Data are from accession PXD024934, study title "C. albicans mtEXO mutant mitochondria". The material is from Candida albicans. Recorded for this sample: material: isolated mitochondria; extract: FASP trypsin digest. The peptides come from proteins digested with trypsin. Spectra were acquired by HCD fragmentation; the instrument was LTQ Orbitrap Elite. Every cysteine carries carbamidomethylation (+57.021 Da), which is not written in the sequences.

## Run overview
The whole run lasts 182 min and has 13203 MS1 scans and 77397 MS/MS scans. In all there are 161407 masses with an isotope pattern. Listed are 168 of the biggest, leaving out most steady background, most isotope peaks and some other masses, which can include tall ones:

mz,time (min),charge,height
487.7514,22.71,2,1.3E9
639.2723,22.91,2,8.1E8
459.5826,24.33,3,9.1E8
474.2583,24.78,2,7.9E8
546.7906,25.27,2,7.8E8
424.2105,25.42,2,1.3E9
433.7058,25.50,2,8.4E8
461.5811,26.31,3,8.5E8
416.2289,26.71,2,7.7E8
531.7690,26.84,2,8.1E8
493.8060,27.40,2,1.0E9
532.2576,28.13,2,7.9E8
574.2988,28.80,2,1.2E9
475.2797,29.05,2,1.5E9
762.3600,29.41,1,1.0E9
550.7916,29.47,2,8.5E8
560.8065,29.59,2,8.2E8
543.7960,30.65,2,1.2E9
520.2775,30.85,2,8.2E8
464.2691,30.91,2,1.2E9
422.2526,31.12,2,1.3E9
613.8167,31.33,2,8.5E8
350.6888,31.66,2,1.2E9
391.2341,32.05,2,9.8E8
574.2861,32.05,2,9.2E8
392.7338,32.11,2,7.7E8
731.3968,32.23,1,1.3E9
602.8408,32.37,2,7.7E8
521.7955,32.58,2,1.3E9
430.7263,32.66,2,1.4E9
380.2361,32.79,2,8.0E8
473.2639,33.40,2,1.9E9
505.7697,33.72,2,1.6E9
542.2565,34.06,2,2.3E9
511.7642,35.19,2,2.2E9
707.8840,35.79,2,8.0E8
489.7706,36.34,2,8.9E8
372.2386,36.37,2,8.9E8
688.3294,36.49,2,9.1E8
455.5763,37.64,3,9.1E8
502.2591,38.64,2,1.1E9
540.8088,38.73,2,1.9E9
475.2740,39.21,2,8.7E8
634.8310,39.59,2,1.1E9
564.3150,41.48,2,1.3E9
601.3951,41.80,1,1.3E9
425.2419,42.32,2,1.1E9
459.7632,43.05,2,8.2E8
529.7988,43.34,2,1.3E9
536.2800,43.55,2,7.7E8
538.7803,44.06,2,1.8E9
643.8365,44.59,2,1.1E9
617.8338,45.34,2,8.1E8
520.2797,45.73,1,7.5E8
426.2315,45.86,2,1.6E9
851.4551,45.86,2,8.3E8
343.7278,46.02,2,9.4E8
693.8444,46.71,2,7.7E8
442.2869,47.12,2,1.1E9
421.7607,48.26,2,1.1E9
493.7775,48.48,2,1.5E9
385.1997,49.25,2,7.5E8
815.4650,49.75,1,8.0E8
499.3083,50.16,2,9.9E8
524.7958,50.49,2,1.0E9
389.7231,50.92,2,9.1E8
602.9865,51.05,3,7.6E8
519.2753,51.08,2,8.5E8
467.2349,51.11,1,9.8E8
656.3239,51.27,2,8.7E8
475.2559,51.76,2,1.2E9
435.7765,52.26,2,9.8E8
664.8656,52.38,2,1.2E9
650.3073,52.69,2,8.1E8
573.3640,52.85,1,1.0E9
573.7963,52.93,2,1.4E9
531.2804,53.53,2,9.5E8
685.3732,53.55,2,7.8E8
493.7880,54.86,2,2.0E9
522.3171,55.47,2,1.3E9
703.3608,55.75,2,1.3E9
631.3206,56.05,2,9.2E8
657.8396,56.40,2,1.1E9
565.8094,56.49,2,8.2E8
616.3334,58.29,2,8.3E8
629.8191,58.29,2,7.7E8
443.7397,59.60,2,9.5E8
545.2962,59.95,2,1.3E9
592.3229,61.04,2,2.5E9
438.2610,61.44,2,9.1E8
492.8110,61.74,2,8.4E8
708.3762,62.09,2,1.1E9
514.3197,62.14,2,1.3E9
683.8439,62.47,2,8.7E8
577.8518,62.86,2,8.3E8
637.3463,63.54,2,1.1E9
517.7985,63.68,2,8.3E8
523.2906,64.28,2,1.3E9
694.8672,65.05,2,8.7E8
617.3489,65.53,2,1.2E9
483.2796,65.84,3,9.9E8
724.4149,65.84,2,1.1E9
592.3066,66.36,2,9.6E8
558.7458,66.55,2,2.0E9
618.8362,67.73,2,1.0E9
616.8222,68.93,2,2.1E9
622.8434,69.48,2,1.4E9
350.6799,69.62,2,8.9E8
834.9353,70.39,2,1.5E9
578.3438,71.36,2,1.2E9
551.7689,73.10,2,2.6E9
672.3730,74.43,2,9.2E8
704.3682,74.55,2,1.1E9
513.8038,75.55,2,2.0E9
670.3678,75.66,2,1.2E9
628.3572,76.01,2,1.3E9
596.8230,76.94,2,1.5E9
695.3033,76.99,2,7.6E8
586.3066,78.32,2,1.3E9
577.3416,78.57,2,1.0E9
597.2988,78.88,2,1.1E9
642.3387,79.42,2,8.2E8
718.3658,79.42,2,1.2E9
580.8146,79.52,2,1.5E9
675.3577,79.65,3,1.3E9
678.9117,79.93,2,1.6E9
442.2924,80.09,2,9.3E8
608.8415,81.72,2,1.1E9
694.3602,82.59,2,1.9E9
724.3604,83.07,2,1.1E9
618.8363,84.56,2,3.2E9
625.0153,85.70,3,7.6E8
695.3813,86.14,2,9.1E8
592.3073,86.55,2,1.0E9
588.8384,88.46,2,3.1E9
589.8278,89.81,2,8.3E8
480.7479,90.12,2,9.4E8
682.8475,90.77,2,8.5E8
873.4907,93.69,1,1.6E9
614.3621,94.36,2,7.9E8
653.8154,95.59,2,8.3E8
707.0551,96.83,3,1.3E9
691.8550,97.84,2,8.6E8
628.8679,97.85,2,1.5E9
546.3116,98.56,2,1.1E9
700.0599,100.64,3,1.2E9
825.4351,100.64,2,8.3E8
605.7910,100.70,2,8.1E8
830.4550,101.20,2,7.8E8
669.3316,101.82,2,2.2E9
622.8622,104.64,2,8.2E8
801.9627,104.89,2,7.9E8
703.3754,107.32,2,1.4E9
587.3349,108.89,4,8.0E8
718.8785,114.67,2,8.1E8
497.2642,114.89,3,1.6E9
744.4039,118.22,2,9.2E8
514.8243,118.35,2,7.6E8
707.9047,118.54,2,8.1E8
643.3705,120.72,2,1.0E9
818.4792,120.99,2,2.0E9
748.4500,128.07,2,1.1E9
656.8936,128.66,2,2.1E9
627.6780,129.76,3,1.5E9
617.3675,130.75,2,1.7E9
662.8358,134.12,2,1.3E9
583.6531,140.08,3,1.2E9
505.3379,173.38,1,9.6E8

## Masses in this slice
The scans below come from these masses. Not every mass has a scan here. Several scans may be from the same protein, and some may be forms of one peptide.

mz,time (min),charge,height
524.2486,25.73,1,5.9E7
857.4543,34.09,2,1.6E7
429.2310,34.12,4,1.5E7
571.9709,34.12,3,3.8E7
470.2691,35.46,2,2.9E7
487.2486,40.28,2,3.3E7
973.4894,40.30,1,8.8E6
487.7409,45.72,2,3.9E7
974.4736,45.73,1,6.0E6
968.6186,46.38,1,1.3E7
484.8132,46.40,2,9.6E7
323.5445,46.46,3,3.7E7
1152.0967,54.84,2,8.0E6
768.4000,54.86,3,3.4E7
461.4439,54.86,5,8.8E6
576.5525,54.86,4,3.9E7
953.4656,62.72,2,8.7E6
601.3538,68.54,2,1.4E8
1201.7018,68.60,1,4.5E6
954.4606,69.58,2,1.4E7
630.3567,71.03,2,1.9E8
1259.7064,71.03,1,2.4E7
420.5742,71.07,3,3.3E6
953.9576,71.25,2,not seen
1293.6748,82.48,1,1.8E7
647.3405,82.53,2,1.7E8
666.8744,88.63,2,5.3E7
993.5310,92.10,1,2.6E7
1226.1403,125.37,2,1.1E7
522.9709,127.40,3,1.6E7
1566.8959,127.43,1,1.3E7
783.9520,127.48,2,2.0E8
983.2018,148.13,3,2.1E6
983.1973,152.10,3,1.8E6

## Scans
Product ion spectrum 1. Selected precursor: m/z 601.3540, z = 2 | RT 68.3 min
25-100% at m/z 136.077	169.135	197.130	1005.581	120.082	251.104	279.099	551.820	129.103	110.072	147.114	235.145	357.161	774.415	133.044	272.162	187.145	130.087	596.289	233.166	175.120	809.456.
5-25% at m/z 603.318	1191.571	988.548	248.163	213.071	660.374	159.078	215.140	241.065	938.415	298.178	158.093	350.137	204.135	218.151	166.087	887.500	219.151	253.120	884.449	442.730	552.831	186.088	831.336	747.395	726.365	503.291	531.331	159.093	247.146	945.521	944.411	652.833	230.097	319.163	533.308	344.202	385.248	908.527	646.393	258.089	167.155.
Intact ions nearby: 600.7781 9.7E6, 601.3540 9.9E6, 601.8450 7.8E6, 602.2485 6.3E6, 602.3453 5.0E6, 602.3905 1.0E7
Peak assignments: y1 at 175.120; y5 at 533.308; y6 at 646.393; y7 at 809.456; y8 at 908.527; y9 at 1005.581; y9^2+ at 503.291; y10^2+ at 551.820; b2 at 197.130; y1-NH3 at 158.093; y9-NH3 at 988.548; a2 at 169.135; imm(Y) at 136.077
Shortlist:
* VPPVYIVSTAR | very strong
From: Acetyl-CoA acetyltransferase (ERG10, A0A1D8PH52)

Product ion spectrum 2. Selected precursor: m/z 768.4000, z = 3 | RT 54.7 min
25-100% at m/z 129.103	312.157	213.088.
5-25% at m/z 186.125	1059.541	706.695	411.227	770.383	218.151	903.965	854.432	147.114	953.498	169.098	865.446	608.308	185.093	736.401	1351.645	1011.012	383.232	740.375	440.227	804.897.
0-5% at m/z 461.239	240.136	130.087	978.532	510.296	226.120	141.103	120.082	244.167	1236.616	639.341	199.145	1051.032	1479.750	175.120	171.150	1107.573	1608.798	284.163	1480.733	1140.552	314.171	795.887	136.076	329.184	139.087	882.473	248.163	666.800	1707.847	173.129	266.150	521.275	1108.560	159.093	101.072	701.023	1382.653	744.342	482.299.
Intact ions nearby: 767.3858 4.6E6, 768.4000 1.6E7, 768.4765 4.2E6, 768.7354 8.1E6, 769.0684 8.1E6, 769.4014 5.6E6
Peak assignments: y1 at 147.114; y2 at 218.151; y4 at 461.239; y5 at 608.308; y6 at 736.401; y7 at 865.446; y8 at 978.532; y9 at 1107.573; y10 at 1236.616; y11 at 1351.645; y12 at 1479.750; y12^2+ at 740.375; y13 at 1608.798; y13^2+ at 804.897; y14 at 1707.847; y14^2+ at 854.432; y15^2+ at 903.965; y16^2+ at 953.498; y17^2+ at 1011.012; y18^2+ at 1059.541; y18^3+ at 706.695; b2 at 186.125; y1-H2O at 129.103; y1-NH3 at 130.087; y3-H2O at 329.184; y13-H2O^2+ at 795.887; y18-NH3^2+ at 1051.032; b2-NH3 at 169.098; b3-NH3 at 266.150; b5-H2O^2+ at 240.136; int VV-CO at 171.150; int PD-CO at 185.093; int VV at 199.145; int PD at 213.088; int PDV at 312.157; int DVV at 314.171; int PDVV at 411.227; int PDVVV at 510.296; int PDVVVE at 639.341; imm(F) at 120.082
Shortlist:
* GKPDVVVEKDEEIEKFNEAK | very strong
From: Acetyl-CoA acetyltransferase (ERG10, A0A1D8PH52)

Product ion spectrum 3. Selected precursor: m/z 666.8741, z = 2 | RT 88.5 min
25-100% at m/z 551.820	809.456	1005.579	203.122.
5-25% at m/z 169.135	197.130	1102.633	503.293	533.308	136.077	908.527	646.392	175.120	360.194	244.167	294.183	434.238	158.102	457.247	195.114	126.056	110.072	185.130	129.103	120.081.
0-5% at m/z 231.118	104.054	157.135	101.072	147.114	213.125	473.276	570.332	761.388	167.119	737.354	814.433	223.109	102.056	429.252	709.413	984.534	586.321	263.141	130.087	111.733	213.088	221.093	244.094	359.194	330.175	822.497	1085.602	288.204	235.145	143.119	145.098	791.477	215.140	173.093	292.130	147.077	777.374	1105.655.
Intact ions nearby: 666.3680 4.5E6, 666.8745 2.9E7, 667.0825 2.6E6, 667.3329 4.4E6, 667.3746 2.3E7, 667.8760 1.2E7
Relative to scan 1, this peptide measures about 131.04 Da heavier. Recurring here: that scan's y1, y5, y6, y7, y8, y9, y9^2+ and y10^2+.
Peak assignments: y1 at 175.120; y4 at 434.238; y5 at 533.308; y6 at 646.392; y7 at 809.456; y8 at 908.527; y9 at 1005.579; y9^2+ at 503.293; y10 at 1102.633; y10^2+ at 551.820; b2 at 231.118; y10-NH3 at 1085.602; a2 at 203.122; int TA-CO at 145.098; int PP-CO at 167.119; int VP-CO at 169.135; int TA at 173.093; int PP at 195.114; int VP at 197.130; int VY-CO at 235.145; int VY at 263.141; int VPP at 294.183; int VSTA at 359.194; int PVY at 360.194; int PPVY at 457.247; int PVYI at 473.276; int PPVYI at 570.332; imm(M) at 104.054; imm(Y) at 136.077
Shortlist:
* MVPPVYIVSTAR | very strong
From: Acetyl-CoA acetyltransferase (ERG10, A0A1D8PH52)

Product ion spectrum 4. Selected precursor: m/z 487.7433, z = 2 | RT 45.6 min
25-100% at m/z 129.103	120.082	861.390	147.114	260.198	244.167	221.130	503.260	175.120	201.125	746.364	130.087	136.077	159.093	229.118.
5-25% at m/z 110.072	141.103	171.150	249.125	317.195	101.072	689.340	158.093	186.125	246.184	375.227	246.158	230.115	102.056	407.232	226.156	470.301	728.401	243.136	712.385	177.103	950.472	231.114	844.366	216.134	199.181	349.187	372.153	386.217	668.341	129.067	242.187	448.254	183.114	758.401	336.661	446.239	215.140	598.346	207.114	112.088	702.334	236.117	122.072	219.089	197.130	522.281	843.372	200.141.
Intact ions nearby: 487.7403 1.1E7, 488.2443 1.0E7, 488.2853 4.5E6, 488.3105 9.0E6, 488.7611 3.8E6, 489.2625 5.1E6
Peak assignments: y1 at 175.120; y2 at 246.158; y3 at 317.195; y4 at 446.239; y5 at 503.260; y6 at 689.340; y7 at 746.364; y8 at 861.390; b2 at 229.118; y1-NH3 at 158.093; y6-NH3^2+ at 336.661; y8-H2O at 843.372; y8-NH3 at 844.366; a2 at 201.125; imm(E) at 102.056; imm(R-NH3) at 112.088; imm(W) at 159.093
Shortlist:
* IN[Deamidated]GWGEAAR | very strong
From: Acetyl-CoA acetyltransferase (ERG10, A0A1D8PH52)

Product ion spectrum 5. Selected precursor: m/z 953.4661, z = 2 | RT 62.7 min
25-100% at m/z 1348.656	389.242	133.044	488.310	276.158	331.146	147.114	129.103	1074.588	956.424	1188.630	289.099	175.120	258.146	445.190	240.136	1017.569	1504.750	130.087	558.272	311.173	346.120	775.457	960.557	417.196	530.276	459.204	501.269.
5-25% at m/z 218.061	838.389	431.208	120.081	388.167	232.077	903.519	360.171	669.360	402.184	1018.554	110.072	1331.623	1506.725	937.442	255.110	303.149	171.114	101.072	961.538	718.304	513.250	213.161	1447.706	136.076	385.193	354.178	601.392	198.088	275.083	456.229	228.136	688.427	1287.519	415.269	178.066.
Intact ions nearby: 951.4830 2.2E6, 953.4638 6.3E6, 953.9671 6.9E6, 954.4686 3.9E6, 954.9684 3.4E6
Peak assignments: y1 at 147.114; y2 at 276.158; y3 at 389.242; y4 at 488.310; y5 at 601.392; y6 at 688.427; y7 at 775.457; y9 at 903.519; y11 at 1017.569; y12 at 1074.588; y13 at 1188.630; y14 at 1348.656; y16 at 1504.750; b2 at 171.114; b3 at 331.146; b4 at 402.184; b5 at 459.204; b6 at 558.272; b7 at 718.304; y1-H2O at 129.103; y1-NH3 at 130.087; y2-H2O at 258.146; y14-NH3 at 1331.623; b15-H2O at 1287.519; a3 at 303.149; a5 at 431.208; a6 at 530.276; int IV at 213.161; int GC at 218.061; int AGV at 228.136; int CA at 232.077; int CN at 275.083; int GCA at 289.099; int GCAG at 346.120; int CAGV at 388.167; imm(C(cam)) at 133.044
Shortlist:
* IGCAGVCNGGGGASSIVIEK | very strong
From: Acetyl-CoA acetyltransferase (ERG10, A0A1D8PH52)

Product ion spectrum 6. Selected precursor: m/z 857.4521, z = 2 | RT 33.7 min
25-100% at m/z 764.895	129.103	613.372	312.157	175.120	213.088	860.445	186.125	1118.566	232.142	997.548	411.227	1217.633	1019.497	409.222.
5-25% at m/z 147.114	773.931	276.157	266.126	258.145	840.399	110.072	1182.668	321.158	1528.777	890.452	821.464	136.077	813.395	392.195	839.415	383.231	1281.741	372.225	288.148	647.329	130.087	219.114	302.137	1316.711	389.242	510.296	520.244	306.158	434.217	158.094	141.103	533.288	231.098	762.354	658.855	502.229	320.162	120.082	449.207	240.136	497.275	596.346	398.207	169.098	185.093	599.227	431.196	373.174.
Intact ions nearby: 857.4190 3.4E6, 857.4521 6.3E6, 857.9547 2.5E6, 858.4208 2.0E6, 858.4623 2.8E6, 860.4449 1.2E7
Compared with scan 2, the neutral mass is about 589.29 Da lighter. The peaks in common include that scan's b2 and y1. Moved by the same mass: scan 2's y7 to 276.157 (y2 here), y8 to 389.242 (y3 here), y10 to 647.329 (y5 here), y11 to 762.354 (y6 here), y12 to 890.452 (y7 here).
Peak assignments: y1 at 147.114; y2 at 276.157; y3 at 389.242; y5 at 647.329; y6 at 762.354; y7 at 890.452; y8 at 1019.497; y9 at 1118.566; y10 at 1217.633; y11 at 1316.711; y11^2+ at 658.855; y13 at 1528.777; y13^2+ at 764.895; b2 at 186.125; b4 at 398.207; b5 at 497.275; b6 at 596.346; y1-H2O at 129.103; y1-NH3 at 130.087; y2-H2O at 258.145; b2-NH3 at 169.098; int PDV at 312.157; int EKD at 373.174; int PDVV at 411.227; int PDVVV at 510.296
Shortlist:
* GKPDVVVEKDEEIEK | very strong
From: Acetyl-CoA acetyltransferase (ERG10, A0A1D8PH52)
Probably mixed in: APHQVGKPIAAAINDGR [z=2] - y1 at 175.120; y2 at 232.142; b3 at 306.158; b4 at 434.217; b5 at 533.288; y10 at 997.548; y12 at 1182.668; y13 at 1281.741

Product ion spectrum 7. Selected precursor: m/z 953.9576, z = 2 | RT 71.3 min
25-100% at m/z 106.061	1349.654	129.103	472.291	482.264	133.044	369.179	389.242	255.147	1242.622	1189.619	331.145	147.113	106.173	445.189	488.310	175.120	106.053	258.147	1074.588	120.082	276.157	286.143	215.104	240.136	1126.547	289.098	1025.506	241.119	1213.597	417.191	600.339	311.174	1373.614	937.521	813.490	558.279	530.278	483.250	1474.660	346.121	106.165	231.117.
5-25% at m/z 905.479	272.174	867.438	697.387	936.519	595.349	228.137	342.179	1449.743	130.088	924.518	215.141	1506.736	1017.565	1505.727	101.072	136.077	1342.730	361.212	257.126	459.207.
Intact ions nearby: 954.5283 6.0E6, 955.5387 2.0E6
Against scan 5, the neutral mass is about 0.98 Da heavier. Shared peaks include scan 5's b5, b6, y1, y2, y3, y4, y11 and y12. Shifted by that mass: that scan's y13 to 1189.619, y14 to 1349.654, y16 to 1505.727.
Peak assignments: y1 at 147.113; y2 at 276.157; y3 at 389.242; y4 at 488.310; y11 at 1017.565; y12 at 1074.588; y13 at 1189.619; y14 at 1349.654; y16 at 1505.727; b3 at 331.145; b5 at 459.207; b6 at 558.279; y1-H2O at 129.103; y1-NH3 at 130.088; y2-H2O at 258.147; a6 at 530.278; int AGV at 228.137; int GCA at 289.098; int GCAG at 346.121; imm(C(cam)) at 133.044; y16 isotope at 1506.736
Shortlist:
* IGCAGVCN[Deamidated]GGGGASSIVIEK | very strong
From: Acetyl-CoA acetyltransferase (ERG10, A0A1D8PH52)

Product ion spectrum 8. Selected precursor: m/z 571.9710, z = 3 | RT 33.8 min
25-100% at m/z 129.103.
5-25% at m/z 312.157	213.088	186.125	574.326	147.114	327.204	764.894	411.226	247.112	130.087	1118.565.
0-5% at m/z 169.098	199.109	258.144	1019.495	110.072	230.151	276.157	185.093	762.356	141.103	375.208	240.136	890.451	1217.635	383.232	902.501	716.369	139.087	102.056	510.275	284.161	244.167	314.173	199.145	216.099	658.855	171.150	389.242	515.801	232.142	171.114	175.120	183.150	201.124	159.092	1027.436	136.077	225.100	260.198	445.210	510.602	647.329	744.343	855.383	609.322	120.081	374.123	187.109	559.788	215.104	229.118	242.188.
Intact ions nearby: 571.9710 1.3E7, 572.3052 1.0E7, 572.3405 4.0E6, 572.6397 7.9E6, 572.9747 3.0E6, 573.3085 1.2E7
The same neutral mass as scan 6, at another charge and at about the same time. The peaks in common include scan 6's y5, y6, y7, y8, y9, y10, y11^2+ and y13^2+.
Peak assignments: y1 at 147.114; y2 at 276.157; y3 at 389.242; y5 at 647.329; y6 at 762.356; y7 at 890.451; y8 at 1019.495; y9 at 1118.565; y9^2+ at 559.788; y10 at 1217.635; y10^2+ at 609.322; y11^2+ at 658.855; y12^2+ at 716.369; y13^2+ at 764.894; b2 at 186.125; y1-H2O at 129.103; y1-NH3 at 130.087; y2-H2O at 258.144; y6-H2O at 744.343; b2-NH3 at 169.098; b5-H2O^2+ at 240.136; int PDV at 312.157; int DVV at 314.173; int DEE at 374.123; int PDVV at 411.226; imm(E) at 102.056
Shortlist:
* GKPDVVVEKDEEIEK | very strong
From: Acetyl-CoA acetyltransferase (ERG10, A0A1D8PH52)

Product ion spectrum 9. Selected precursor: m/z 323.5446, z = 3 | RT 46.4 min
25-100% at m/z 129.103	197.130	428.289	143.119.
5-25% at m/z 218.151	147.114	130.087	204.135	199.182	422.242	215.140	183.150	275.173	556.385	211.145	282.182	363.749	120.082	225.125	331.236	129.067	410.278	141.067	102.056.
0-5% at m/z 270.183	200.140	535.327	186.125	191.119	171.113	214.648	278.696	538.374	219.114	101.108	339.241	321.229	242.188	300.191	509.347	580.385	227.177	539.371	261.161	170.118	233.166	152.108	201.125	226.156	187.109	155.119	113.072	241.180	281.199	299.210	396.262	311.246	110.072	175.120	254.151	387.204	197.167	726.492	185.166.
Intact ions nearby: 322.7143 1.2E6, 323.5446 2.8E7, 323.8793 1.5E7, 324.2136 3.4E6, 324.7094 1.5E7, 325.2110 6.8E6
Peak assignments: y1 at 147.114; y2 at 218.151; y3 at 331.236; y4 at 428.289; y4^2+ at 214.648; y5 at 556.385; y5^2+ at 278.696; y7 at 726.492; y7^2+ at 363.749; y1-H2O at 129.103; y1-NH3 at 130.087; y2-H2O at 200.140; y2-NH3 at 201.125; y4-H2O at 410.278; y5-NH3^2+ at 270.183; b2-H2O at 225.125; a1 at 102.056; a2 at 215.140; int PLA at 282.182; int GLK at 299.210; int LKP at 339.241; int GLKP at 396.262; imm(K) at 101.108
Shortlist:
* ELGLKPLAK | very strong
From: Acetyl-CoA acetyltransferase (ERG10, A0A1D8PH52)

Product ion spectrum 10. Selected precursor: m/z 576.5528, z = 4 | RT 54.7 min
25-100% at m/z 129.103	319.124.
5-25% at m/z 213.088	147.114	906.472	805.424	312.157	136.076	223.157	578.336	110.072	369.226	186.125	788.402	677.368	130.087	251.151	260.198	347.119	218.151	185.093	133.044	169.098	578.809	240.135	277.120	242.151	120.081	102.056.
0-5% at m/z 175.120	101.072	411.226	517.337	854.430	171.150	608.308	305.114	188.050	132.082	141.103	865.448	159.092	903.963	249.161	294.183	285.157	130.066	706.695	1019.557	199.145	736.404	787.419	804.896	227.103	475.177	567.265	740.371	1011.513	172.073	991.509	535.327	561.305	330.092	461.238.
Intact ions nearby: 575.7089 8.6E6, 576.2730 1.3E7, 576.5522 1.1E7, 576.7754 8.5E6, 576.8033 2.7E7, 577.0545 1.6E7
The same neutral mass as scan 2, at another charge and at about the same time. The peaks in common include that scan's y5, y6, y7, y12^2+, y13^2+, y14^2+, y15^2+ and y18^3+.
Peak assignments: y1 at 147.114; y2 at 218.151; y4 at 461.238; y5 at 608.308; y6 at 736.404; y7 at 865.448; y12^2+ at 740.371; y13^2+ at 804.896; y14^2+ at 854.430; y15^2+ at 903.963; y18^3+ at 706.695; b2 at 186.125; y1-H2O at 129.103; y1-NH3 at 130.087; b2-NH3 at 169.098; b5-H2O^2+ at 240.135; b6-H2O at 578.336; int PDV at 312.157; int PDVV at 411.226; imm(E) at 102.056; imm(F) at 120.081
Shortlist:
* GKPDVVVEKDEEIEKFNEAK | very strong
From: Acetyl-CoA acetyltransferase (ERG10, A0A1D8PH52)
Probably mixed in: CWQCGTVLK [z=2] - y2 at 260.198; b2 at 347.119; b3 at 475.177; y5 at 517.337; y6 at 677.368; y7 at 805.424; y8 at 991.509

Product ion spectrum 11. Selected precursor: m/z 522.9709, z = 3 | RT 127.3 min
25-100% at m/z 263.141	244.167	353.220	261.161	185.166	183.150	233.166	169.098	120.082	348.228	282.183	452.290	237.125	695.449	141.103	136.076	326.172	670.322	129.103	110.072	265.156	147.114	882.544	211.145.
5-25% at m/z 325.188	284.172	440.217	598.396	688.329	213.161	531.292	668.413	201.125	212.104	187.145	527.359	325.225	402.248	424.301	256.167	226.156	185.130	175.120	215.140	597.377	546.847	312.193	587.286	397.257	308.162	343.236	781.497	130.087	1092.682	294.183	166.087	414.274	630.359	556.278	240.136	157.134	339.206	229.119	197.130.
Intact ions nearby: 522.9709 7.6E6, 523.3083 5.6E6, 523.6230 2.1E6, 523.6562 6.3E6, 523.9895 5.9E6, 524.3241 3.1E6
Peak assignments: y1 at 147.114; y2 at 244.167; y3 at 343.236; y4 at 414.274; y5 at 527.359; y6 at 598.396; y7 at 695.449; y7^2+ at 348.228; b2 at 212.104; b3 at 325.188; b4 at 440.217; b5 at 587.286; b6 at 688.329; y1-H2O at 129.103; y1-NH3 at 130.087; y2-H2O at 226.156; y3-H2O at 325.225; b3-NH3 at 308.162; b6-H2O at 670.322; int APA at 240.136; int ALA at 256.167; int IAP at 282.183; int PID at 326.172; int IAPA at 353.220; int PALAV at 452.290; imm(F) at 120.082
Shortlist:
* NPIDFTIAPALAVPK | very strong
From: Acetyl-CoA acetyltransferase (ERG10, A0A1D8PH52)
Probably mixed in: VLTYPITIASILHK [z=3] - b2 at 213.161; y2 at 284.172; y3 at 397.257; y5 at 597.377; y6 at 668.413; y7 at 781.497; y8 at 882.544; y10 at 1092.682

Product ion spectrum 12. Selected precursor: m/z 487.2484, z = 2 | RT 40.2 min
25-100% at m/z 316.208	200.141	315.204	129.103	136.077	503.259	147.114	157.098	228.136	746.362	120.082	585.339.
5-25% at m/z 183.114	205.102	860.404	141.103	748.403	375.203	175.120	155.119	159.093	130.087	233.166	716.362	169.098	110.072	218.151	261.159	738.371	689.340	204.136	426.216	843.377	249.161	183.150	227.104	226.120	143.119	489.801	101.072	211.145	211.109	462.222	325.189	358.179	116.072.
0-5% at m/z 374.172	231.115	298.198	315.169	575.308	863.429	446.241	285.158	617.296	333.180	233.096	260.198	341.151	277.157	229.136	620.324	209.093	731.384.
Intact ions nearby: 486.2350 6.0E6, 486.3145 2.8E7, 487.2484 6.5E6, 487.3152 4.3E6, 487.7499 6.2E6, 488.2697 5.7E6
Against scan 4, the neutral mass is about 0.99 Da lighter. Shared peaks include scan 4's y1, y4, y5, y6 and y7. Shifted by that mass: scan 4's y8 to 860.404.
Peak assignments: y1 at 175.120; y4 at 446.241; y5 at 503.259; y6 at 689.340; y7 at 746.362; y8 at 860.404; b2 at 228.136; b3 at 285.158; y8-NH3 at 843.377; b2-NH3 at 211.109; a2 at 200.141; imm(W) at 159.093
Shortlist:
* INGWGEAAR | very strong
From: Acetyl-CoA acetyltransferase (ERG10, A0A1D8PH52)

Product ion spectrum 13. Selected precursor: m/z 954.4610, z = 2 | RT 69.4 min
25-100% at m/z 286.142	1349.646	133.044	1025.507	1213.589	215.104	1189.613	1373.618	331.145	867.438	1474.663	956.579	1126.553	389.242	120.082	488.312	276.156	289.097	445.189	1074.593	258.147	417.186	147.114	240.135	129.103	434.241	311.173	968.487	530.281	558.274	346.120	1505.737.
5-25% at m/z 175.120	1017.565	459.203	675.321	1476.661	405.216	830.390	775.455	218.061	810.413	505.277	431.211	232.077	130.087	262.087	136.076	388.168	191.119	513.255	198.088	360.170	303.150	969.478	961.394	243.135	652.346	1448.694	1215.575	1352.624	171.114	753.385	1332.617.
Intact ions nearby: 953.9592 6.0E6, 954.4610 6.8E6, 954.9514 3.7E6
Peak assignments: y1 at 147.114; y2 at 276.156; y3 at 389.242; y4 at 488.312; y7 at 775.455; y11 at 1017.565; y12 at 1074.593; y13 at 1189.613; y14 at 1349.646; y14^2+ at 675.321; y16 at 1505.737; b2 at 171.114; b3 at 331.145; b5 at 459.203; b6 at 558.274; y1-H2O at 129.103; y1-NH3 at 130.087; y2-H2O at 258.147; y14-NH3 at 1332.617; a3 at 303.150; a5 at 431.211; a6 at 530.281; int GCA at 289.097; int GCAG at 346.120; int CAGV at 388.168; imm(C(cam)) at 133.044
Shortlist:
* IGCAGVCN[Deamidated]GGGGASSIVIEK as its M+1 isotope | strong
From: Acetyl-CoA acetyltransferase (ERG10, A0A1D8PH52)

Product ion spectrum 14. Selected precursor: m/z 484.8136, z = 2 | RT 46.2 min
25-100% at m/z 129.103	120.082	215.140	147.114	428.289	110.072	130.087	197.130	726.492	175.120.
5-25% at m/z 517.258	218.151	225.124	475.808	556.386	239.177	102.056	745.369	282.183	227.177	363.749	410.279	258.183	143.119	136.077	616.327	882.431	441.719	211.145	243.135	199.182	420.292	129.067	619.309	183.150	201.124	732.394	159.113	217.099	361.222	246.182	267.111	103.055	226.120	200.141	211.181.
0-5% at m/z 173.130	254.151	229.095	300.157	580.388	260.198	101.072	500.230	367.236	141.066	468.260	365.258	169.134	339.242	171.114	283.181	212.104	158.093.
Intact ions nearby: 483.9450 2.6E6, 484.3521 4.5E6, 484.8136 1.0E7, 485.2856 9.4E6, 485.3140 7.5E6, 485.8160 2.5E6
The same neutral mass as scan 9, at another charge and at about the same time. The peaks in common include that scan's y1, y2, y4, y5, y7 and y7^2+.
Peak assignments: y1 at 147.114; y2 at 218.151; y4 at 428.289; y5 at 556.386; y7 at 726.492; y7^2+ at 363.749; y8^2+ at 420.292; b2 at 243.135; b3 at 300.157; y1-H2O at 129.103; y1-NH3 at 130.087; y2-H2O at 200.141; y2-NH3 at 201.124; y4-H2O at 410.279; b2-H2O at 225.124; b7-H2O^2+ at 367.236; a1 at 102.056; a2 at 215.140; precursor-H2O^2+ at 475.808; int PLA at 282.183; int LKP at 339.242
Shortlist:
* ELGLKPLAK | very strong
From: Acetyl-CoA acetyltransferase (ERG10, A0A1D8PH52)

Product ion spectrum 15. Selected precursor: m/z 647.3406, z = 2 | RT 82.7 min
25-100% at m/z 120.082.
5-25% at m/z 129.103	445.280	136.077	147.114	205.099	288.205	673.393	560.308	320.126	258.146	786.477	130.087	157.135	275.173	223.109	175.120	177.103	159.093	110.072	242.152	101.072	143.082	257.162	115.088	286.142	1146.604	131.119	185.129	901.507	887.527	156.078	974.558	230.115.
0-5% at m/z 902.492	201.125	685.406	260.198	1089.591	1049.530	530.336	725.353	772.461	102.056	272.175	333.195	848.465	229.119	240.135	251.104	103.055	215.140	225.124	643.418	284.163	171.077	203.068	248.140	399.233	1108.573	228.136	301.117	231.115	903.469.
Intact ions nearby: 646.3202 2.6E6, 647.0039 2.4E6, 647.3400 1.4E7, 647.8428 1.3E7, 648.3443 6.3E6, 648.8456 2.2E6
Peak assignments: y1 at 147.114; y2 at 275.173; y4 at 445.280; y5 at 560.308; y6 at 673.393; y7 at 786.477; y8 at 887.527; y9 at 974.558; y10 at 1089.591; y11 at 1146.604; b2 at 205.099; b3 at 320.126; y1-H2O at 129.103; y1-NH3 at 130.087; y2-H2O at 257.162; y2-NH3 at 258.146; a2 at 177.103; int ID-CO at 201.125; int DS at 203.068; int TL at 215.140; int ID at 229.119; int IQ at 242.152; int IDG at 286.142; imm(Q) at 101.072; imm(F) at 120.082
Shortlist:
* FGDSTLIDGIQK | very strong
From: Acetyl-CoA acetyltransferase (ERG10, A0A1D8PH52)
Probably mixed in: AASYEEIAQAIK [z=2] - b2 at 143.082; b3 at 230.115; y2 at 260.198; y5 at 530.336; y6 at 643.418; y7 at 772.461; y8 at 901.507

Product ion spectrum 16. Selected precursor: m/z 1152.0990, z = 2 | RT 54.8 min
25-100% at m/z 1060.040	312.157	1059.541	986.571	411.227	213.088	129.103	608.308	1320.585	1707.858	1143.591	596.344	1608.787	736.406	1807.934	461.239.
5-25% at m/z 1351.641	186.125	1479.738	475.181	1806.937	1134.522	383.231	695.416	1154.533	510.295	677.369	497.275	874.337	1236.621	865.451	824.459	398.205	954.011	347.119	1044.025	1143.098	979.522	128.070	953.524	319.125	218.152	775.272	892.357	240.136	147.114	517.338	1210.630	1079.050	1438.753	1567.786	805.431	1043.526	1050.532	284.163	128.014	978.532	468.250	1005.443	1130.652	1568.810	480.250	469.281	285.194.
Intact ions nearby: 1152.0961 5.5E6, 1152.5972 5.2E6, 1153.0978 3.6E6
The same neutral mass as scan 10, at another charge and at about the same time. Recurring here: scan 10's b2, y1, y2, y4, y5, y6 and y7.
Peak assignments: y1 at 147.114; y2 at 218.152; y4 at 461.239; y5 at 608.308; y6 at 736.406; y7 at 865.451; y8 at 978.532; y10 at 1236.621; y11 at 1351.641; y12 at 1479.738; y13 at 1608.787; y14 at 1707.858; y15 at 1806.937; y18^2+ at 1059.541; b2 at 186.125; b4 at 398.205; b5 at 497.275; b6 at 596.344; b7 at 695.416; b8 at 824.459; b13 at 1438.753; b14 at 1567.786; b18^2+ at 1043.526; b19^2+ at 1079.050; y1-H2O at 129.103; y18-H2O^2+ at 1050.532; b5-NH3 at 480.250; a5 at 469.281; precursor-H2O^2+ at 1143.098; precursor-NH3^2+ at 1143.591; int PD at 213.088; int PDV at 312.157; int PDVV at 411.227; int PDVVV at 510.295; b18^2+ isotope at 1044.025; y18^2+ isotope at 1060.040; y15 isotope at 1807.934
Shortlist:
* GKPDVVVEKDEEIEKFNEAK | very strong
From: Acetyl-CoA acetyltransferase (ERG10, A0A1D8PH52)

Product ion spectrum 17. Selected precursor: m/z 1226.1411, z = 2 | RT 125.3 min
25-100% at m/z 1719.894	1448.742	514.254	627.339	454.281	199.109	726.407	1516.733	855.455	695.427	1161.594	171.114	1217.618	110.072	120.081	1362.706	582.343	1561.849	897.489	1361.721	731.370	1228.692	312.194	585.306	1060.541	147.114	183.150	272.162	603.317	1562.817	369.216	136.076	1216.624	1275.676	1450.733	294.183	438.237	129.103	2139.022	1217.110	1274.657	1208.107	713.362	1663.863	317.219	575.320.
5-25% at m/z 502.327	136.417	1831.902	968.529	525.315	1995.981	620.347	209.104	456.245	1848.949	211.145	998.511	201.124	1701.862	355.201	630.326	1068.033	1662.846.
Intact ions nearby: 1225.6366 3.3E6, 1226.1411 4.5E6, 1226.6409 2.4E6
Peak assignments: y1 at 147.114; y3 at 317.219; y4 at 454.281; y5 at 525.315; y6 at 582.343; y7 at 695.427; y9 at 897.489; y10 at 1060.541; y11 at 1161.594; y12 at 1274.657; y13 at 1361.721; y14 at 1448.742; y15 at 1561.849; y16 at 1662.846; y17 at 1719.894; b2 at 199.109; b3 at 312.194; b4 at 369.216; b5 at 456.245; b6 at 603.317; b7 at 731.370; y1-H2O at 129.103; y17-H2O at 1701.862; b3-H2O at 294.183; b5-H2O at 438.237; b6-H2O at 585.306; b7-H2O at 713.362; a2 at 171.114; a6 at 575.320; precursor-H2O^2+ at 1216.624; precursor-NH3^2+ at 1217.110; int PI-CO at 183.150; int LS at 201.124; int AH at 209.104; int PI at 211.145; int GTL at 272.162; int PIGS at 355.201; int PIGSFQ at 630.326; imm(H) at 110.072; imm(F) at 120.081; imm(Y) at 136.076; precursor-NH3^2+ isotope at 1217.618; y16 isotope at 1663.863
Shortlist:
* TPIGSFQGTLSSLTYSDLGAHAVK as its M+1 isotope | very strong
From: Acetyl-CoA acetyltransferase (ERG10, A0A1D8PH52)

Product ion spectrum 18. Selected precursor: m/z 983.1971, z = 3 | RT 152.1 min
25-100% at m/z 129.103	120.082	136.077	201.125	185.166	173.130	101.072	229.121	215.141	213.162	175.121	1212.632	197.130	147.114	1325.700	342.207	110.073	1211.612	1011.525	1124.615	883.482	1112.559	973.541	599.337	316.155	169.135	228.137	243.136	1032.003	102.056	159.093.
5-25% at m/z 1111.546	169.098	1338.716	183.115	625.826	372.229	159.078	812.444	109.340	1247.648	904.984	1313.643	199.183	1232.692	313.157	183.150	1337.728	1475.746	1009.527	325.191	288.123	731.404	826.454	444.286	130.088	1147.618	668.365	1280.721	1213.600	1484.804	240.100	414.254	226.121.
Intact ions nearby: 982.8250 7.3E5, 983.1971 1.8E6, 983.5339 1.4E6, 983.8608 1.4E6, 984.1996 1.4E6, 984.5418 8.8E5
Peak assignments: y1 at 175.121; y4 at 414.254; y6 at 599.337; y8 at 812.444; y9 at 883.482; y10 at 1011.525; y11 at 1124.615; y13 at 1280.721; y14 at 1337.728; y15 at 1484.804; b2 at 197.130; b3 at 325.191; b11^2+ at 625.826; y18-NH3^2+ at 904.984; a2 at 169.135; int EIV at 342.207; imm(Q) at 101.072; imm(E) at 102.056; imm(F) at 120.082
Shortlist:
* VPQIKPEDVDEIVFGGVLQANVGQAPAR as its M+1 isotope | strong
From: Acetyl-CoA acetyltransferase (ERG10, A0A1D8PH52)

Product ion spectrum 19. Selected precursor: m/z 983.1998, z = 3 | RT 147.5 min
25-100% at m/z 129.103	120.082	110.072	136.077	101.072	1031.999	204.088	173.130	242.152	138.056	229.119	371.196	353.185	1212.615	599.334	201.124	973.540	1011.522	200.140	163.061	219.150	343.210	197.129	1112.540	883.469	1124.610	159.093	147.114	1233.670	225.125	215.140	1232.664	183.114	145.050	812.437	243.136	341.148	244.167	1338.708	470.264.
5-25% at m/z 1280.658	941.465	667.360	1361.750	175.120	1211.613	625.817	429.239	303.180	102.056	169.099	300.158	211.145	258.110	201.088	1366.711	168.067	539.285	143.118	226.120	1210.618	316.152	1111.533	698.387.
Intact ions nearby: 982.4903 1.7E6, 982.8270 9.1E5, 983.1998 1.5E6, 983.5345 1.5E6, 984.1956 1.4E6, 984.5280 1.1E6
Peak assignments: y1 at 175.120; y3 at 343.210; y6 at 599.334; y7 at 698.387; y8 at 812.437; y9 at 883.469; y10 at 1011.522; y11 at 1124.610; b2 at 197.129; b11^2+ at 625.817; y26-H2O^2+ at 1366.711; imm(Q) at 101.072; imm(E) at 102.056; imm(F) at 120.082
Shortlist:
* VPQIKPEDVDEIVFGGVLQANVGQAPAR as its M+1 isotope | strong
From: Acetyl-CoA acetyltransferase (ERG10, A0A1D8PH52)

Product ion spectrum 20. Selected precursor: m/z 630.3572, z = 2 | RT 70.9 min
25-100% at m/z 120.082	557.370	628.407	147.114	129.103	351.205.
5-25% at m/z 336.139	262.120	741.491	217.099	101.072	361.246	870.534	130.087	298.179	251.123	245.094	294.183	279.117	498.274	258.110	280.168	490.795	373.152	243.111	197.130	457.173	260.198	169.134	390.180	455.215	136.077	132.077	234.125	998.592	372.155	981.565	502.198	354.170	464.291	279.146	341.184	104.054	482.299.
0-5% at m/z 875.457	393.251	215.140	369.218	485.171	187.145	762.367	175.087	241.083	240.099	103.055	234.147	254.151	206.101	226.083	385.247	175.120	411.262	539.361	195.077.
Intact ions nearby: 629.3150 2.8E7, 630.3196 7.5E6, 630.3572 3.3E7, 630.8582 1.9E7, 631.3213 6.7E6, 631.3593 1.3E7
Peak assignments: y1 at 147.114; y2 at 260.198; y3 at 361.246; y5 at 557.370; y6 at 628.407; y7 at 741.491; y8 at 870.534; y9 at 998.592; b2 at 262.120; b3 at 390.180; y1-H2O at 129.103; y1-NH3 at 130.087; y5-H2O at 539.361; y9-NH3 at 981.565; y9-H2O^2+ at 490.795; b2-NH3 at 245.094; b3-NH3 at 373.152; b4-NH3 at 502.198; a2 at 234.125; int PV-CO at 169.134; int TI-CO at 187.145; int PV at 197.130; int TI at 215.140; int QE-H2O at 240.099; int NQ at 243.111; int QE at 258.110; int PVT-H2O at 280.168; int PVT at 298.179; int APVT at 369.218; int NQE at 372.155; int PVTI at 411.262; imm(Q) at 101.072; imm(F) at 120.082
Shortlist:
* FNQEIAPVTIK | very strong
From: Acetyl-CoA acetyltransferase (ERG10, A0A1D8PH52)

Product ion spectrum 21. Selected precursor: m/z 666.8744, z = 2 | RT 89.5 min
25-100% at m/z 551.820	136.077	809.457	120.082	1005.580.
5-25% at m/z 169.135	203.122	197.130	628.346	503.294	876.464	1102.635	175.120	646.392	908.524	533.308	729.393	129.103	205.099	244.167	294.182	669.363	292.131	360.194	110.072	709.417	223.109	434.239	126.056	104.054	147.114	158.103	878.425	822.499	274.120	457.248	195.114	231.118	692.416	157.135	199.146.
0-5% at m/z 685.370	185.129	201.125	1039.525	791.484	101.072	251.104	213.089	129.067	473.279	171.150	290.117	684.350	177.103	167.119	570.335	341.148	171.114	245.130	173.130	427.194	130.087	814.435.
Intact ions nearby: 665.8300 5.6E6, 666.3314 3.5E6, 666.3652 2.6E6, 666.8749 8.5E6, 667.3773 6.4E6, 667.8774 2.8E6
Same precursor as scan 3. Recurring here: scan 3's y5, y6, y7, y8, y9, y9^2+, y10 and y10^2+.
Peak assignments: y1 at 175.120; y4 at 434.239; y5 at 533.308; y6 at 646.392; y7 at 809.457; y8 at 908.524; y9 at 1005.580; y9^2+ at 503.294; y10 at 1102.635; y10^2+ at 551.820; b2 at 231.118; a2 at 203.122; int PP-CO at 167.119; int VP-CO at 169.135; int PP at 195.114; int VP at 197.130; int VPP at 294.182; int PVY at 360.194; int PPVY at 457.248; int PVYI at 473.279; int PPVYI at 570.335; imm(M) at 104.054; imm(Y) at 136.077
Shortlist:
* MVPPVYIVSTAR | very strong
From: Acetyl-CoA acetyltransferase (ERG10, A0A1D8PH52)

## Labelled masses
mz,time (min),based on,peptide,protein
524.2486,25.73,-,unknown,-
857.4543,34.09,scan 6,GKPDVVVEKDEEIEK,ERG10
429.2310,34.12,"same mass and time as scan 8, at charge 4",GKPDVVVEKDEEIEK,ERG10
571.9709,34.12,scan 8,GKPDVVVEKDEEIEK,ERG10
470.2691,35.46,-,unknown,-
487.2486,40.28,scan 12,INGWGEAAR,ERG10
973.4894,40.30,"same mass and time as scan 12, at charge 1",INGWGEAAR,ERG10
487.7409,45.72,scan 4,IN[Deamidated]GWGEAAR,ERG10
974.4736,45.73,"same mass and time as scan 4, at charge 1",IN[Deamidated]GWGEAAR,ERG10
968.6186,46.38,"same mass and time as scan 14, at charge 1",ELGLKPLAK,ERG10
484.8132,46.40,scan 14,ELGLKPLAK,ERG10
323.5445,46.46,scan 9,ELGLKPLAK,ERG10
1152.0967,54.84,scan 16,GKPDVVVEKDEEIEKFNEAK,ERG10
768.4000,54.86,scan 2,GKPDVVVEKDEEIEKFNEAK,ERG10
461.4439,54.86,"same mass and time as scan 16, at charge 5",GKPDVVVEKDEEIEKFNEAK,ERG10
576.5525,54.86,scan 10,GKPDVVVEKDEEIEKFNEAK,ERG10
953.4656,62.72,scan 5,IGCAGVCNGGGGASSIVIEK,ERG10
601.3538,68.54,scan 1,VPPVYIVSTAR,ERG10
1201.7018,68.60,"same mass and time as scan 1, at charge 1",VPPVYIVSTAR,ERG10
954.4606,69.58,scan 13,IGCAGVCN[Deamidated]GGGGASSIVIEK as its M+1 isotope,ERG10
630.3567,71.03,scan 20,FNQEIAPVTIK,ERG10
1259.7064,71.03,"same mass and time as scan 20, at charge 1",FNQEIAPVTIK,ERG10
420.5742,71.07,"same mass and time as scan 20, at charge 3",FNQEIAPVTIK,ERG10
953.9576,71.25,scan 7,IGCAGVCN[Deamidated]GGGGASSIVIEK,ERG10
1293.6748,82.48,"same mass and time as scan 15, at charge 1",FGDSTLIDGIQK,ERG10
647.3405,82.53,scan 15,FGDSTLIDGIQK,ERG10
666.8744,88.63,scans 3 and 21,MVPPVYIVSTAR,ERG10
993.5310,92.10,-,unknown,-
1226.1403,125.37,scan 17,TPIGSFQGTLSSLTYSDLGAHAVK as its M+1 isotope,ERG10
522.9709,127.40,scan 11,NPIDFTIAPALAVPK,ERG10
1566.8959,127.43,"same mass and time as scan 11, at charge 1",NPIDFTIAPALAVPK,ERG10
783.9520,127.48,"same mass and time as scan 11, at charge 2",NPIDFTIAPALAVPK,ERG10
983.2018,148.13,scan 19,VPQIKPEDVDEIVFGGVLQANVGQAPAR as its M+1 isotope,ERG10
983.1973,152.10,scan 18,VPQIKPEDVDEIVFGGVLQANVGQAPAR as its M+1 isotope,ERG10

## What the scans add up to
- Scans 1, 2, 3, 4, 5, 6, 7, 8, 9, 10, 11, 12, 13, 14, 15, 16, 17, 18, 19, 20 and 21: 12 peptides of Acetyl-CoA acetyltransferase (ERG10, A0A1D8PH52). These scans cover residues 1-36, 42-69, 136-147, 197-207, 211-230, 270-302 and 376-395 of its 402 residues.